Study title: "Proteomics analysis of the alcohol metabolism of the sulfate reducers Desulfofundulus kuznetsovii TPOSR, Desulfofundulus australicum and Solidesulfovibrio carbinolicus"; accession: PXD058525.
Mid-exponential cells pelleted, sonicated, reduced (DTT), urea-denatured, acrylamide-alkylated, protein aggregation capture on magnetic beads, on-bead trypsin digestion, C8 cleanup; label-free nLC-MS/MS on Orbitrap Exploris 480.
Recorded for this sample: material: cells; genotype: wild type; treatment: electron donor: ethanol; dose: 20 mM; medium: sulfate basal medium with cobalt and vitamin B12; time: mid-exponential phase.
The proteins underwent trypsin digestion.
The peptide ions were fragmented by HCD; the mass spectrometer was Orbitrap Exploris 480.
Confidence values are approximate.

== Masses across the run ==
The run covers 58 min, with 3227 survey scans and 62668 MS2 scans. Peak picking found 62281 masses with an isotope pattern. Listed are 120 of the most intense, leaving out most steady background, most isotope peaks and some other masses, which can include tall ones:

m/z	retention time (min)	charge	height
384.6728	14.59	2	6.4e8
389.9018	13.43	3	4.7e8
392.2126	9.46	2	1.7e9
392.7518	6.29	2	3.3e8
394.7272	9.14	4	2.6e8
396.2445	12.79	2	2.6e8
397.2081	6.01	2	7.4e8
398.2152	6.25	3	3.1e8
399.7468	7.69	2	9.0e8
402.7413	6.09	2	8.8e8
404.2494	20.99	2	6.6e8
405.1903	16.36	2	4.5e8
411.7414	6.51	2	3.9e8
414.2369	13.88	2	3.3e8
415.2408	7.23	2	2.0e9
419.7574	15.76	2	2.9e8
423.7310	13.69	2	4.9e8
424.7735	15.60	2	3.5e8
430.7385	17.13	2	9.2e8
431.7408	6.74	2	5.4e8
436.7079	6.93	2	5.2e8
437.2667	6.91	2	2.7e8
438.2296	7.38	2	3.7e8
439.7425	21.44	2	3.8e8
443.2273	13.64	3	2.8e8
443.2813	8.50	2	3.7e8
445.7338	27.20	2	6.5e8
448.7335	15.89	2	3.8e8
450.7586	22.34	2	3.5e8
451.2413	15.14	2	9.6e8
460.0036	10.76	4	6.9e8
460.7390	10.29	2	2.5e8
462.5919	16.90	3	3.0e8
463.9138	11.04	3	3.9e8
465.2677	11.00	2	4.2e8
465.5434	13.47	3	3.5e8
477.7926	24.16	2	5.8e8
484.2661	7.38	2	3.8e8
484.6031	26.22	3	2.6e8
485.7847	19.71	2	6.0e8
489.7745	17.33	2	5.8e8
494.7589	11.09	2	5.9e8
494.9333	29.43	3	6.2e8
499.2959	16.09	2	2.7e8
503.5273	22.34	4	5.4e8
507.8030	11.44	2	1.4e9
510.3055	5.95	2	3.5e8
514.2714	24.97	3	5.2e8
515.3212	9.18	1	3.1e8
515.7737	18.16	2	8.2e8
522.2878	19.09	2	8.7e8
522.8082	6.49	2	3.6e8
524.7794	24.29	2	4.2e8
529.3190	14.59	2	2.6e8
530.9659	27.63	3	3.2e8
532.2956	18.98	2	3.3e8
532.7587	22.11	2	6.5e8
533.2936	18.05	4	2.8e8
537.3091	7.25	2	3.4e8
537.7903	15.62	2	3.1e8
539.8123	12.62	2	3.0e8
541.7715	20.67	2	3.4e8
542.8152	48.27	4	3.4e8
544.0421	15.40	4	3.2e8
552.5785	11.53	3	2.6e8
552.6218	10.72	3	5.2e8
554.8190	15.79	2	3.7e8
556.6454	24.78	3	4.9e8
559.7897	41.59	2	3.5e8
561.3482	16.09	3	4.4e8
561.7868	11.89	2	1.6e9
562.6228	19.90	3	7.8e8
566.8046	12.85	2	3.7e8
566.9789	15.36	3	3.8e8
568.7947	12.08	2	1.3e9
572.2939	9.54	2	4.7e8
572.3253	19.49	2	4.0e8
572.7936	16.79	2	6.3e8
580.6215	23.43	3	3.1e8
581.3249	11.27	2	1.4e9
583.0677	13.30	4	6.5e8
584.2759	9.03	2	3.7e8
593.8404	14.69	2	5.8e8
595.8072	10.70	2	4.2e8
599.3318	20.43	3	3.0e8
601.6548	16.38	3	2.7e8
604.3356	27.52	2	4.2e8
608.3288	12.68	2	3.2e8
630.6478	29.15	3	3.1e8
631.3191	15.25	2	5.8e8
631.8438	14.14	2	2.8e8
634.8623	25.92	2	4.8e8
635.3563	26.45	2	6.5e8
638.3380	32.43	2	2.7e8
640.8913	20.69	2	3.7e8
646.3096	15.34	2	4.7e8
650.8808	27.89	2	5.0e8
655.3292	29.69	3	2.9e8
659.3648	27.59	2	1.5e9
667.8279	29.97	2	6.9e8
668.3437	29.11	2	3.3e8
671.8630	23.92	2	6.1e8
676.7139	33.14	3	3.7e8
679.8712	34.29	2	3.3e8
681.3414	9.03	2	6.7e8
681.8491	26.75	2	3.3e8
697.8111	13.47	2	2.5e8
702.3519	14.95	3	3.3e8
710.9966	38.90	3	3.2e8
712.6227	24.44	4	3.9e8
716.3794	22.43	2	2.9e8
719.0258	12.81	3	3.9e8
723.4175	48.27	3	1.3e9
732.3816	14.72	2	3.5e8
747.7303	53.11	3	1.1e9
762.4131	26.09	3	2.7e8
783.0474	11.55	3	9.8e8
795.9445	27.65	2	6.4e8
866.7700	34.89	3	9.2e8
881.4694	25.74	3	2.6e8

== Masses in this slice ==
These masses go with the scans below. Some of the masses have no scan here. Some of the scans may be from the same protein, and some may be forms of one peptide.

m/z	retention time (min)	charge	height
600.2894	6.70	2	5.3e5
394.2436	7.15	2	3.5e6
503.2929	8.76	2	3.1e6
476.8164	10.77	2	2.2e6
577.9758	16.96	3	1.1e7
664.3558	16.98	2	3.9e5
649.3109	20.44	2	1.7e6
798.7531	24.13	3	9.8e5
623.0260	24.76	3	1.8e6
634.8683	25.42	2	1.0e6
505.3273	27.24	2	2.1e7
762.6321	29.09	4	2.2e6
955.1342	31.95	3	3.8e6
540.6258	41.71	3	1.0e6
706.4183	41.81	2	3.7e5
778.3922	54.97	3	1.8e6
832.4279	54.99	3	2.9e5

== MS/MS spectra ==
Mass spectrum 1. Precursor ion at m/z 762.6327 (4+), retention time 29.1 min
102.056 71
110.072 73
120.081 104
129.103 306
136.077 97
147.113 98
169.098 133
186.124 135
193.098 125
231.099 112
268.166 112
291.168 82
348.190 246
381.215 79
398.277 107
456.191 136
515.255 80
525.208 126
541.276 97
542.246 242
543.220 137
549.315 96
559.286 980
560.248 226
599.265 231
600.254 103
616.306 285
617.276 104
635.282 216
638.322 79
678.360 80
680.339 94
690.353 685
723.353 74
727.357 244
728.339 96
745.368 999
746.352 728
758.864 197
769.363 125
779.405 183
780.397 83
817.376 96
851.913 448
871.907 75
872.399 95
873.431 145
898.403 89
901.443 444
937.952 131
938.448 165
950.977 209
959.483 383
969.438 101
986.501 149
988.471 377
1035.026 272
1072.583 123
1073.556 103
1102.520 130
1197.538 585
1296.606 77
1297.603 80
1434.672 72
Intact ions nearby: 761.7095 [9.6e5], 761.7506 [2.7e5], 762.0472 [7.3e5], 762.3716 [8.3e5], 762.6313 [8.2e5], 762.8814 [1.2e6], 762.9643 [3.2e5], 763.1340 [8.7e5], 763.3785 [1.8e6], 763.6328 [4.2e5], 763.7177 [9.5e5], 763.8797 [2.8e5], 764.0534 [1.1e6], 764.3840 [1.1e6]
Best hit: GKVLGSDSTGGITEIQAHVPMAEMQEYAK (confidence 0.99)
Protein: Elongation factor G (C3Y92_19550, A0A4P6HPS9, Solidesulfovibrio carbinolicus)
What each peak is: 147.113 y1 | 381.215 y3 | 638.322 y5 | 769.363 y6 | 898.403 y7 | 969.438 y8 | 1197.538 y10 | 599.265 y10++ | 1296.606 y11 | 873.431 y15++ | 937.952 y16++ | 988.471 y17++ | 186.124 b2 | 398.277 b4 | 959.483 b11 | 1072.583 b12 | 129.103 y1-H2O | 169.098 b2-NH3 | 268.166 b3-NH3 | 727.357 b8-NH3 | 102.056 imm E | 110.072 imm H | 136.077 imm Y | 938.448 y16++ isotope | 1297.603 y11 isotope

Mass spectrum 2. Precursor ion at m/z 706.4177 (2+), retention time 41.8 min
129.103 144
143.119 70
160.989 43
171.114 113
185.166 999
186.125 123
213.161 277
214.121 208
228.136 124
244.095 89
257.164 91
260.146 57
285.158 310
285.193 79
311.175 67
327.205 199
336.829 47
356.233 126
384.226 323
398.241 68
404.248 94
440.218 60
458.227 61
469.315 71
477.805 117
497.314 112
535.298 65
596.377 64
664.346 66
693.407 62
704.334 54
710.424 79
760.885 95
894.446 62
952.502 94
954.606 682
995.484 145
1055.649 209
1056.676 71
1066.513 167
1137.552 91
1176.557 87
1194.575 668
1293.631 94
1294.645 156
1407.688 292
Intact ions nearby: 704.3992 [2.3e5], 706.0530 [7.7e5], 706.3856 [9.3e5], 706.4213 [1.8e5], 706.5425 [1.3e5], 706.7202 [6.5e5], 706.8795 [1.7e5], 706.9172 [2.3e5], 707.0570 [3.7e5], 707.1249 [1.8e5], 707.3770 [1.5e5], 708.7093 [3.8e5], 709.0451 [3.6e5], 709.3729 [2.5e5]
Best hit: ADGLTPELLTILR (confidence 0.90)
Protein: Radical SAM protein (C3Y92_05315, A0A4P6HHT3, Solidesulfovibrio carbinolicus)
What each peak is: 954.606 y8 | 477.805 y8++ | 1055.649 y9 | 244.095 b3 | 458.227 b5 | 440.218 b5-H2O
Likely also present: IVGGVAVINVGAATETEMKEK (3+, m/z 706.05): 213.161 b2 | 327.205 b4 | 497.314 b6 | 535.298 y4 | 596.377 b7 | 1066.513 y9 | 1137.552 y10 | 1194.575 y11 | 1407.688 y13

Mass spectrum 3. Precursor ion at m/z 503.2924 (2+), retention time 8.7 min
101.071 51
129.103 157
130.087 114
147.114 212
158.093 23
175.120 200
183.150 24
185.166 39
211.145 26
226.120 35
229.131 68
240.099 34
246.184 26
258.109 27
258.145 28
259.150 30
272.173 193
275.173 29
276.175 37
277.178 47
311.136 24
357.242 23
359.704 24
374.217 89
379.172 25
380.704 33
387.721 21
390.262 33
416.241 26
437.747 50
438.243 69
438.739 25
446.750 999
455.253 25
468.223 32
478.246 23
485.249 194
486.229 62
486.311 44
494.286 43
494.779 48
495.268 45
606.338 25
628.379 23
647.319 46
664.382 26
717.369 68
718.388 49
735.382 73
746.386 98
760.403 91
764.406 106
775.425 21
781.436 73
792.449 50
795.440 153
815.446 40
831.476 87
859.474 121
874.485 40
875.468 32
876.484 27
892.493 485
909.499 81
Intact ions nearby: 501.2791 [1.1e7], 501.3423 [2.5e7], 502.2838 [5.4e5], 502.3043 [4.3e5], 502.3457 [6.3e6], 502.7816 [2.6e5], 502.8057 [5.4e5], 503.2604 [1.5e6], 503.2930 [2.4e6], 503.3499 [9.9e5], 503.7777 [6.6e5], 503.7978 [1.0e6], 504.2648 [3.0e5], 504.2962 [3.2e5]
Best hit: IPYRETVK (confidence 0.60); else something else (confidence 0.40)
Protein: Elongation factor G (C3Y92_19550, A0A4P6HPS9, Solidesulfovibrio carbinolicus), if the peptide is right
What each peak is: 147.114 y1 | 246.184 y2 | 795.440 y6 | 892.493 y7 | 446.750 y7++ | 211.145 b2 | 760.403 b6 | 380.704 b6++ | 859.474 b7 | 129.103 y1-H2O | 130.087 y1-NH3 | 874.485 y7-H2O | 875.468 y7-NH3 | 437.747 y7-H2O++ | 183.150 a2 | 831.476 a7 | 494.286 precursor-H2O++ | 494.779 precursor-NH3++ | 647.319 internal-PYRET | 746.386 internal-PYRETV

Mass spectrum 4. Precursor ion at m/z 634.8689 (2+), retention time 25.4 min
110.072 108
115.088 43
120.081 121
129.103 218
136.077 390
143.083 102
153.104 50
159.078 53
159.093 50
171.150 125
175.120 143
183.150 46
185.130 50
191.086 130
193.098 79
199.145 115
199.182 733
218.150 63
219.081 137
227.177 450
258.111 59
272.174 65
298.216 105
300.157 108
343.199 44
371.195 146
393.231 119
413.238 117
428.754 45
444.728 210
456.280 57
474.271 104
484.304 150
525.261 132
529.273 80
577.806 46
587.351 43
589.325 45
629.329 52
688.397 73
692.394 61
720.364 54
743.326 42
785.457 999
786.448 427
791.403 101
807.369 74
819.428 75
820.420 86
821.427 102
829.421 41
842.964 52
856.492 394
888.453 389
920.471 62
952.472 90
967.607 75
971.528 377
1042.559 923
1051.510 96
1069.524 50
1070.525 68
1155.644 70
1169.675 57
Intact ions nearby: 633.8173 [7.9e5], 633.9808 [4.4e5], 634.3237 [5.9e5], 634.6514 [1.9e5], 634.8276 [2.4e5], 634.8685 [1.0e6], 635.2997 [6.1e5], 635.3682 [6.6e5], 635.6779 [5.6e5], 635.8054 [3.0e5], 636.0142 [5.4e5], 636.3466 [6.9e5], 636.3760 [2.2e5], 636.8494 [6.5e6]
Best hit: LLADAPTLAVER (confidence 0.99)
Protein: Radical SAM protein (C3Y92_05315, A0A4P6HHT3, Solidesulfovibrio carbinolicus)
What each peak is: 175.120 y1 | 474.271 y4 | 587.351 y5 | 688.397 y6 | 785.457 y7 | 393.231 y7++ | 856.492 y8 | 428.754 y8++ | 971.528 y9 | 1042.559 y10 | 1155.644 y11 | 227.177 b2 | 298.216 b3 | 413.238 b4 | 199.182 a2 | 185.130 internal-LA | 258.111 internal-ADA | 300.157 internal-LAD | 371.195 internal-LADA
Likely also present: SMYPAMIEEAK (2+, m/z 635.30): 218.150 y2 | 219.081 b2 | 589.325 y5 | 720.364 y6 | 791.403 y7 | 888.453 y8

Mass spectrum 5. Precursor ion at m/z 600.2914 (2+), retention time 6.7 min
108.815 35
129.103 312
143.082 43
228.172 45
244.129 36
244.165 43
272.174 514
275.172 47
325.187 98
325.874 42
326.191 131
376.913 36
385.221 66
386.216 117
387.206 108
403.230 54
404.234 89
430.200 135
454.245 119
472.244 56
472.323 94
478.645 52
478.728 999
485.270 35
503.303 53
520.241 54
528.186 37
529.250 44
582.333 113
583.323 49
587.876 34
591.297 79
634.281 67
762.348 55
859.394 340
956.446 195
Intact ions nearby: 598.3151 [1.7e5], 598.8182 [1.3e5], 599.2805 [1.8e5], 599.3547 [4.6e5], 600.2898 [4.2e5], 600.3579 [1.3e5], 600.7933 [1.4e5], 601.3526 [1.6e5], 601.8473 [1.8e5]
Best hit: AATPPQAEDSGR (confidence 0.90)
Protein: Radical SAM protein (C3Y92_05315, A0A4P6HHT3, Solidesulfovibrio carbinolicus)
What each peak is: 634.281 y6 | 762.348 y7 | 859.394 y8 | 430.200 y8++ | 956.446 y9 | 478.728 y9++ | 529.250 y10++ | 143.082 b2 | 244.129 b3 | 520.241 y10-H2O++

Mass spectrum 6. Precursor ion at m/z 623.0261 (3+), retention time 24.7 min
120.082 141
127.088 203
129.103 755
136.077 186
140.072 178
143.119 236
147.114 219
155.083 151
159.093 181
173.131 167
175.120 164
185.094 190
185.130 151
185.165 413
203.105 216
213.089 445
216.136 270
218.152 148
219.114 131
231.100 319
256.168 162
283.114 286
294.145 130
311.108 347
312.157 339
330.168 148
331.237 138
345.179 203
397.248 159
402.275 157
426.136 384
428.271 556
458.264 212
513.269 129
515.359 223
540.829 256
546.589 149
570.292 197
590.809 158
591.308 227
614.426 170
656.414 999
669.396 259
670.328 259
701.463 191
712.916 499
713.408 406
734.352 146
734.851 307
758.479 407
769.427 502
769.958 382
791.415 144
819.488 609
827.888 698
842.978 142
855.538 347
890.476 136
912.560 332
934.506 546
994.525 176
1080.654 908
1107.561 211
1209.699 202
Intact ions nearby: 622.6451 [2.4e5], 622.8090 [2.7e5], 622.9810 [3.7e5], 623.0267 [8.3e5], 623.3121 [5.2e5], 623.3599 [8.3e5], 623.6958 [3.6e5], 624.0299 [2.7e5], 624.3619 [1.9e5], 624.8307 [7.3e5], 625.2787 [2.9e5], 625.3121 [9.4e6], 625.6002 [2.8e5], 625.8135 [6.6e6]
Best hit: ETVISKEPAGPGSVIALAK (confidence 0.99)
Protein: Elongation factor G (C3Y92_19550, A0A4P6HPS9, Solidesulfovibrio carbinolicus)
What each peak is: 147.114 y1 | 218.152 y2 | 331.237 y3 | 402.275 y4 | 515.359 y5 | 614.426 y6 | 701.463 y7 | 758.479 y8 | 855.538 y9 | 428.271 y9++ | 912.560 y10 | 1080.654 y12 | 540.829 y12++ | 1209.699 y13 | 669.396 y14++ | 712.916 y15++ | 231.100 b2 | 330.168 b3 | 129.103 y1-H2O | 213.089 b2-H2O | 312.157 b3-H2O | 994.525 b10-H2O | 203.105 a2 | 256.168 internal-ALA | 345.179 internal-SKE | 458.264 internal-ISKE

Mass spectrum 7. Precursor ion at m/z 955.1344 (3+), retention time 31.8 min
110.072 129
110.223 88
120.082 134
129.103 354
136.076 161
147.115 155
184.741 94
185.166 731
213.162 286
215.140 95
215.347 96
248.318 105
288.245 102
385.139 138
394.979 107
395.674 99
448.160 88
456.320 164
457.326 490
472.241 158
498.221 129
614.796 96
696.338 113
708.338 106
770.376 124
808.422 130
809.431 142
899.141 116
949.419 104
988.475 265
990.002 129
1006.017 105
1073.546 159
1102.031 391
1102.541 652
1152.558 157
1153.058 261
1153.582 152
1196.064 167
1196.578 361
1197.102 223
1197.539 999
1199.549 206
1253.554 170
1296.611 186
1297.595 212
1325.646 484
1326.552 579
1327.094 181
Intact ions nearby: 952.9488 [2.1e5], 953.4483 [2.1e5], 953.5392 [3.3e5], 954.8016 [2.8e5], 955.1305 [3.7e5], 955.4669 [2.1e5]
Best hit: VLGSDSTGGITEIQAHVPMAEMQEYAK selected as M+1 (confidence 0.90)
Protein: Elongation factor G (C3Y92_19550, A0A4P6HPS9, Solidesulfovibrio carbinolicus)
What each peak is: 147.115 y1 | 1197.539 y10 | 1296.611 y11 | 1102.031 y20++ | 1152.558 y21++ | 1196.064 y22++ | 213.162 b2 | 472.241 b5 | 988.475 b11 | 129.103 y1-H2O | 708.338 y12-H2O++ | 185.166 a2 | 110.072 imm H | 136.076 imm Y | 1102.541 y20++ isotope | 1153.058 y21++ isotope

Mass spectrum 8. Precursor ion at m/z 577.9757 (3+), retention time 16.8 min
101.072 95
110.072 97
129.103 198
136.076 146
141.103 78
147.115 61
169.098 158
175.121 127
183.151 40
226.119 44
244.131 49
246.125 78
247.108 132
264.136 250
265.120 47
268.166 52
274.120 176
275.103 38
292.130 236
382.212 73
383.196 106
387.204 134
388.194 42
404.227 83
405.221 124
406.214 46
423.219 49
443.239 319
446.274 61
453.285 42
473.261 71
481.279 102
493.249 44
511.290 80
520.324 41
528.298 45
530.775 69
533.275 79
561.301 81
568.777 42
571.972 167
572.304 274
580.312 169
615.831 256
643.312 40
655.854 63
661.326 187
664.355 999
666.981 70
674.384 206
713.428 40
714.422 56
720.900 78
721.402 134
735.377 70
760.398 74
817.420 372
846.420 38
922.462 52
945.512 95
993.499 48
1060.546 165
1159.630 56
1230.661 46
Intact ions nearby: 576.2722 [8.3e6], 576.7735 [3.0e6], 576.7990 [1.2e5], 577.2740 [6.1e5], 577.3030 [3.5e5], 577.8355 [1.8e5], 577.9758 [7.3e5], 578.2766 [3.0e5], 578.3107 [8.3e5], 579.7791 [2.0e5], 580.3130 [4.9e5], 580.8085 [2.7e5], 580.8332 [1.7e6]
Best hit: QYIPAVDKGVQESAAR (confidence 0.99)
Protein: Elongation factor G (C3Y92_19550, A0A4P6HPS9, Solidesulfovibrio carbinolicus)
What each peak is: 175.121 y1 | 404.227 y4 | 533.275 y5 | 661.326 y6 | 760.398 y7 | 817.420 y8 | 945.512 y9 | 473.261 y9++ | 1060.546 y10 | 530.775 y10++ | 1159.630 y11 | 580.312 y11++ | 1230.661 y12 | 615.831 y12++ | 664.355 y13++ | 443.239 y13+++ | 720.900 y14++ | 292.130 b2 | 405.221 b3 | 643.312 y6-H2O | 274.120 b2-H2O | 275.103 b2-NH3 | 387.204 b3-H2O | 388.194 b3-NH3 | 655.854 b12-H2O++ | 735.377 b14-NH3++ | 101.072 a1 | 264.136 a2 | 571.972 precursor-H2O+++ | 572.304 precursor-NH3+++ | 141.103 internal-PA-CO | 169.098 internal-PA | 244.131 internal-DK | 268.166 internal-PAV | 383.196 internal-PAVD | 511.290 internal-PAVDK | 136.076 imm Y | 721.402 y14++ isotope

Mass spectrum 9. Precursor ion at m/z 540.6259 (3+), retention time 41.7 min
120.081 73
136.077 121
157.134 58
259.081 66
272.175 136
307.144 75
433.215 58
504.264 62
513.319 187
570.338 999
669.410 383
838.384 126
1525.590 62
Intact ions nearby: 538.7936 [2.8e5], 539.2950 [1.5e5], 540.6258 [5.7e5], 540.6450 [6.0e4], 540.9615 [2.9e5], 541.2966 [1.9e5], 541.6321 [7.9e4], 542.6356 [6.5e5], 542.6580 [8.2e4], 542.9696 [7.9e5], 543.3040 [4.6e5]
Best hit: GGGYAFVDAIVGGAIPR (confidence 0.90)
Protein: Elongation factor G (C3Y92_19550, A0A4P6HPS9, Solidesulfovibrio carbinolicus)
What each peak is: 272.175 y2 | 513.319 y5 | 570.338 y6 | 669.410 y7 | 838.384 b9 | 433.215 internal-AFVD | 120.081 imm F | 136.077 imm Y

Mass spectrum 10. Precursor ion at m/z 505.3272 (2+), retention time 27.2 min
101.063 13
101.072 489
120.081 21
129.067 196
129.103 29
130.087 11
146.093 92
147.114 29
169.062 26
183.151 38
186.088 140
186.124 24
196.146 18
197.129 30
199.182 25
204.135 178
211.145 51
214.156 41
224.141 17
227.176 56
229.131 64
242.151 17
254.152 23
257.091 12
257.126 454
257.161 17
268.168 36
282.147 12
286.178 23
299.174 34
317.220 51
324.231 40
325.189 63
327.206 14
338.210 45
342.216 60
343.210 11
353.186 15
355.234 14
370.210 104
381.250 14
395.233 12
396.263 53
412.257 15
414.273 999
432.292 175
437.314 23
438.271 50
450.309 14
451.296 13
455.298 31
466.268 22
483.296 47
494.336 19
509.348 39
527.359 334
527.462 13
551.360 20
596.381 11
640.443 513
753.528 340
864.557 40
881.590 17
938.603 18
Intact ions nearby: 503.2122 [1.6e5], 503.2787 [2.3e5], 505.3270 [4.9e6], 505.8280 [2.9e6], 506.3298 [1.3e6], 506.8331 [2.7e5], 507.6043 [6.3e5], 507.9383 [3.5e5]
Best hit: AGQILLPLGK (confidence 0.99)
Protein: Elongation factor G (C3Y92_19550, A0A4P6HPS9, Solidesulfovibrio carbinolicus)
What each peak is: 147.114 y1 | 204.135 y2 | 317.220 y3 | 414.273 y4 | 527.359 y5 | 640.443 y6 | 753.528 y7 | 881.590 y8 | 938.603 y9 | 129.067 b2 | 257.126 b3 | 370.210 b4 | 483.296 b5 | 596.381 b6 | 129.103 y1-H2O | 130.087 y1-NH3 | 186.124 y2-H2O | 396.263 y4-H2O | 864.557 y8-NH3 | 353.186 b4-NH3 | 466.268 b5-NH3 | 101.072 a2 | 229.131 a3 | 342.216 a4 | 455.298 a5 | 183.151 internal-LP-CO | 186.088 internal-GQ | 199.182 internal-IL-CO | 211.145 internal-LP | 214.156 internal-QI-CO | 227.176 internal-IL | 242.151 internal-QI | 268.168 internal-PLG | 299.174 internal-GQI | 324.231 internal-LLP | 355.234 internal-QIL | 381.250 internal-LPLG | 412.257 internal-GQIL | 437.314 internal-ILLP

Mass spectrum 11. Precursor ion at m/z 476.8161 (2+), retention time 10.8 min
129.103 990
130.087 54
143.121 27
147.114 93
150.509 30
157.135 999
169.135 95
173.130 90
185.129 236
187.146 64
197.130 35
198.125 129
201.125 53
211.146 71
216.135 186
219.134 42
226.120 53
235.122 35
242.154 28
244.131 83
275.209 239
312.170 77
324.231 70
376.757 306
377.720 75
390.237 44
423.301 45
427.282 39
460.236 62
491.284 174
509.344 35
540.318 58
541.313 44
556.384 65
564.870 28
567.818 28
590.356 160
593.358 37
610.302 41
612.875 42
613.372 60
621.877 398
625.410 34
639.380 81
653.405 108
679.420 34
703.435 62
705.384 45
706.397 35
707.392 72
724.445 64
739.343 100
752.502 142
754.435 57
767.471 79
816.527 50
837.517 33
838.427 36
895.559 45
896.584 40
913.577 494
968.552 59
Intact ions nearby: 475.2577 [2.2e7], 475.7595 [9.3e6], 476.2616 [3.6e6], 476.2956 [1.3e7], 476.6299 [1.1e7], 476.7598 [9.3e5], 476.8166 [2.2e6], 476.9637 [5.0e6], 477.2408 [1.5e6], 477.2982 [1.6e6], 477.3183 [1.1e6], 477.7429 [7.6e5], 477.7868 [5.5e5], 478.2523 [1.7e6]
Best hit: VTPVLKAPK (confidence 0.90)
Protein: Elongation factor G (C3Y92_19550, A0A4P6HPS9, Solidesulfovibrio carbinolicus)
What each peak is: 147.114 y1 | 556.384 y5 | 752.502 y7 | 376.757 y7++ | 427.282 y8++ | 201.125 b2 | 129.103 y1-H2O | 130.087 y1-NH3 | 173.130 a2

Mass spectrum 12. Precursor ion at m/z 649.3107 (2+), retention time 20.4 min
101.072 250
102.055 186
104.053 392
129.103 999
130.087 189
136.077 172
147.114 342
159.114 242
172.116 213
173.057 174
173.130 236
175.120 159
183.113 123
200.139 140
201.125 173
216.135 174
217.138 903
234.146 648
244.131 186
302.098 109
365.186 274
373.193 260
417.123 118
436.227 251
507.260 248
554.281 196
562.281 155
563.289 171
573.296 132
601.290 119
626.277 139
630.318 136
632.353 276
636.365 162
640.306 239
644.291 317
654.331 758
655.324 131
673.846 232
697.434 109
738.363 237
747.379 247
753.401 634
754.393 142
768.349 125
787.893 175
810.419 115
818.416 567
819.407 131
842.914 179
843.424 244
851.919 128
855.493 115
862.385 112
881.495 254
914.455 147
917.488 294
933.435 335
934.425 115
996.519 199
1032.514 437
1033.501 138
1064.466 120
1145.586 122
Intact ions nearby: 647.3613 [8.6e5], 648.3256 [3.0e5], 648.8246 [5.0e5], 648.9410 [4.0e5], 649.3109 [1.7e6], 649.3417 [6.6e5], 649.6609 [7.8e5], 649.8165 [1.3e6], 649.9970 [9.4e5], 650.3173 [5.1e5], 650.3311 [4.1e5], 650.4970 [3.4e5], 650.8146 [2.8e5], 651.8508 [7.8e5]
Best hit: GDEDKVFAAMSK (confidence 0.99)
Protein: Elongation factor G (C3Y92_19550, A0A4P6HPS9, Solidesulfovibrio carbinolicus)
What each peak is: 147.114 y1 | 234.146 y2 | 365.186 y3 | 436.227 y4 | 507.260 y5 | 654.331 y6 | 753.401 y7 | 881.495 y8 | 996.519 y9 | 563.289 y10++ | 173.057 b2 | 302.098 b3 | 417.123 b4 | 644.291 b6 | 933.435 b9 | 1064.466 b10 | 129.103 y1-H2O | 130.087 y1-NH3 | 216.135 y2-H2O | 554.281 y10-H2O++ | 626.277 b6-H2O | 640.306 precursor-H2O++ | 244.131 internal-DK | 102.055 imm E | 104.053 imm M

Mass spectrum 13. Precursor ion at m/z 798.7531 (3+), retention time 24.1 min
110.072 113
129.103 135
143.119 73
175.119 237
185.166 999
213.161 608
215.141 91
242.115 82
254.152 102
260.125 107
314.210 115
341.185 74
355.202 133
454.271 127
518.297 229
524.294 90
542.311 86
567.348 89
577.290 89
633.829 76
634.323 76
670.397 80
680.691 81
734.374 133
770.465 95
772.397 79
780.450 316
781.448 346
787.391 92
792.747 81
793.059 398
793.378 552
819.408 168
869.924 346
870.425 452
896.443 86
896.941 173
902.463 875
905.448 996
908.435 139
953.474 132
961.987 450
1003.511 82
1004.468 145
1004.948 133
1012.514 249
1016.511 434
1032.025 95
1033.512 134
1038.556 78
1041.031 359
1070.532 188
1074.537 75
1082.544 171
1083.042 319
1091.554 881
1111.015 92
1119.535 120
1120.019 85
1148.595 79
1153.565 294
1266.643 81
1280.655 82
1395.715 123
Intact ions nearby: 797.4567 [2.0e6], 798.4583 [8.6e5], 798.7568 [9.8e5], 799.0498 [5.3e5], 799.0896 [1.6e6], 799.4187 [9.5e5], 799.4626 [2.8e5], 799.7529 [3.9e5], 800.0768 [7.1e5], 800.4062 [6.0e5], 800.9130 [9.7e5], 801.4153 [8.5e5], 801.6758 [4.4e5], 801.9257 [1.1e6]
Best hit: VLTGTIATNQELHNPATDTLER (confidence 0.99)
Protein: Elongation factor G (C3Y92_19550, A0A4P6HPS9, Solidesulfovibrio carbinolicus)
What each peak is: 175.119 y1 | 518.297 y4 | 734.374 y6 | 902.463 y8 | 1016.511 y9 | 1153.565 y10 | 577.290 y10++ | 1266.643 y11 | 633.829 y11++ | 1395.715 y12 | 819.408 y14++ | 869.924 y15++ | 905.448 y16++ | 961.987 y17++ | 1012.514 y18++ | 1041.031 y19++ | 1091.554 y20++ | 213.161 b2 | 314.210 b3 | 787.391 y7-H2O | 896.443 y16-H2O++ | 896.941 y16-NH3++ | 953.474 y17-NH3++ | 1003.511 y18-H2O++ | 1032.025 y19-H2O++ | 1082.544 y20-H2O++ | 1083.042 y20-NH3++ | 454.271 b5-H2O | 567.348 b6-H2O | 185.166 a2 | 792.747 precursor-H2O+++ | 215.141 internal-LT | 242.115 internal-TGT-H2O | 260.125 internal-TGT | 110.072 imm H | 870.425 y15++ isotope

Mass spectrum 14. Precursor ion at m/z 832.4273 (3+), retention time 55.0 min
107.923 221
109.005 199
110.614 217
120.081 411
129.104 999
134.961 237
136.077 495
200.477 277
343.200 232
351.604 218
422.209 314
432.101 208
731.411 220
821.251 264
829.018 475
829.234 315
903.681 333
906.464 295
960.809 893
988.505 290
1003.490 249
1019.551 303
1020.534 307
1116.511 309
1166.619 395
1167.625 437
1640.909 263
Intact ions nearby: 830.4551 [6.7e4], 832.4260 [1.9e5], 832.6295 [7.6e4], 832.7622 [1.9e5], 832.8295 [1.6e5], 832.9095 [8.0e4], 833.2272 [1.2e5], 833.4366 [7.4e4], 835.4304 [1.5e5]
Best hit: no peptide assigned

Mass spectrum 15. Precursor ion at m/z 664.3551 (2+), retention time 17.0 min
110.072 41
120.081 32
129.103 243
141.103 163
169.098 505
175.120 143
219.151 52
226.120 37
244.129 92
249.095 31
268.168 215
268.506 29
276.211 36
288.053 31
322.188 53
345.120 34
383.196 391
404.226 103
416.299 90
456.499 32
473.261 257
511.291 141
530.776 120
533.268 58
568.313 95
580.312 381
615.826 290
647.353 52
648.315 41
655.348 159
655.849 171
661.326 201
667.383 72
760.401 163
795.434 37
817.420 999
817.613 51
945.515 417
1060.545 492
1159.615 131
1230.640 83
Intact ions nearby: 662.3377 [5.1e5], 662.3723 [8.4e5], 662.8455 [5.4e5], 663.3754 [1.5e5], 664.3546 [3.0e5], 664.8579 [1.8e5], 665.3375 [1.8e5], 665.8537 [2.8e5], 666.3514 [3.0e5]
Relative to scan 8, this peptide measures about 404.21 Da lighter. The two peak together, so the shorter may have broken off the longer in the ion source. The peaks in common include that scan's y9, y9++, y10, y10++, y11, y11++, y12 and y12++.
Best hit: PAVDKGVQESAAR (confidence 0.99)
Protein: Elongation factor G (C3Y92_19550, A0A4P6HPS9, Solidesulfovibrio carbinolicus)
What each peak is: 175.120 y1 | 404.226 y4 | 533.268 y5 | 661.326 y6 | 760.401 y7 | 817.420 y8 | 945.515 y9 | 473.261 y9++ | 1060.545 y10 | 530.776 y10++ | 1159.615 y11 | 580.312 y11++ | 1230.640 y12 | 615.826 y12++ | 169.098 b2 | 268.168 b3 | 383.196 b4 | 511.291 b5 | 568.313 b6 | 667.383 b7 | 795.434 b8 | 141.103 a2 | 655.348 precursor-H2O++ | 655.849 precursor-NH3++ | 244.129 internal-DK

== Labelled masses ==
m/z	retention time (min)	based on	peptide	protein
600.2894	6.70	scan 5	AATPPQAEDSGR	Radical SAM protein (A0A4P6HHT3)
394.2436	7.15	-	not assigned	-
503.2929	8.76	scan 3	IPYRETVK (uncertain)	Elongation factor G (A0A4P6HPS9), if the peptide is right
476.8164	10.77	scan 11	VTPVLKAPK	Elongation factor G (A0A4P6HPS9)
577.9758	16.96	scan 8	QYIPAVDKGVQESAAR	Elongation factor G (A0A4P6HPS9)
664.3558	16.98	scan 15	PAVDKGVQESAAR	Elongation factor G (A0A4P6HPS9)
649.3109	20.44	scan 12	GDEDKVFAAMSK	Elongation factor G (A0A4P6HPS9)
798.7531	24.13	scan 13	VLTGTIATNQELHNPATDTLER	Elongation factor G (A0A4P6HPS9)
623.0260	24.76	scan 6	ETVISKEPAGPGSVIALAK	Elongation factor G (A0A4P6HPS9)
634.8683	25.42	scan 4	LLADAPTLAVER	Radical SAM protein (A0A4P6HHT3)
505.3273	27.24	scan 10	AGQILLPLGK	Elongation factor G (A0A4P6HPS9)
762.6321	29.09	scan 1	GKVLGSDSTGGITEIQAHVPMAEMQEYAK	Elongation factor G (A0A4P6HPS9)
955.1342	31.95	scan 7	VLGSDSTGGITEIQAHVPMAEMQEYAK selected as M+1	Elongation factor G (A0A4P6HPS9)
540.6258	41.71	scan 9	GGGYAFVDAIVGGAIPR	Elongation factor G (A0A4P6HPS9)
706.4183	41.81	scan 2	ADGLTPELLTILR	Radical SAM protein (A0A4P6HHT3)
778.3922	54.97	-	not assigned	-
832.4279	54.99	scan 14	not assigned	-

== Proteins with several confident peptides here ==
- Scans 1, 6, 7, 8, 9, 10, 11, 12, 13 and 15: 10 peptides of Elongation factor G (C3Y92_19550, A0A4P6HPS9, Solidesulfovibrio carbinolicus). These scans cover residues 323-373, 412-423, 465-473, 513-545 and 622-650 of its 689 residues. Scan 3 may belong here too.
- Scans 2, 4 and 5: 3 peptides of Radical SAM protein (C3Y92_05315, A0A4P6HHT3, Solidesulfovibrio carbinolicus). These scans cover residues 48-59, 64-75 and 299-311 of its 553 residues.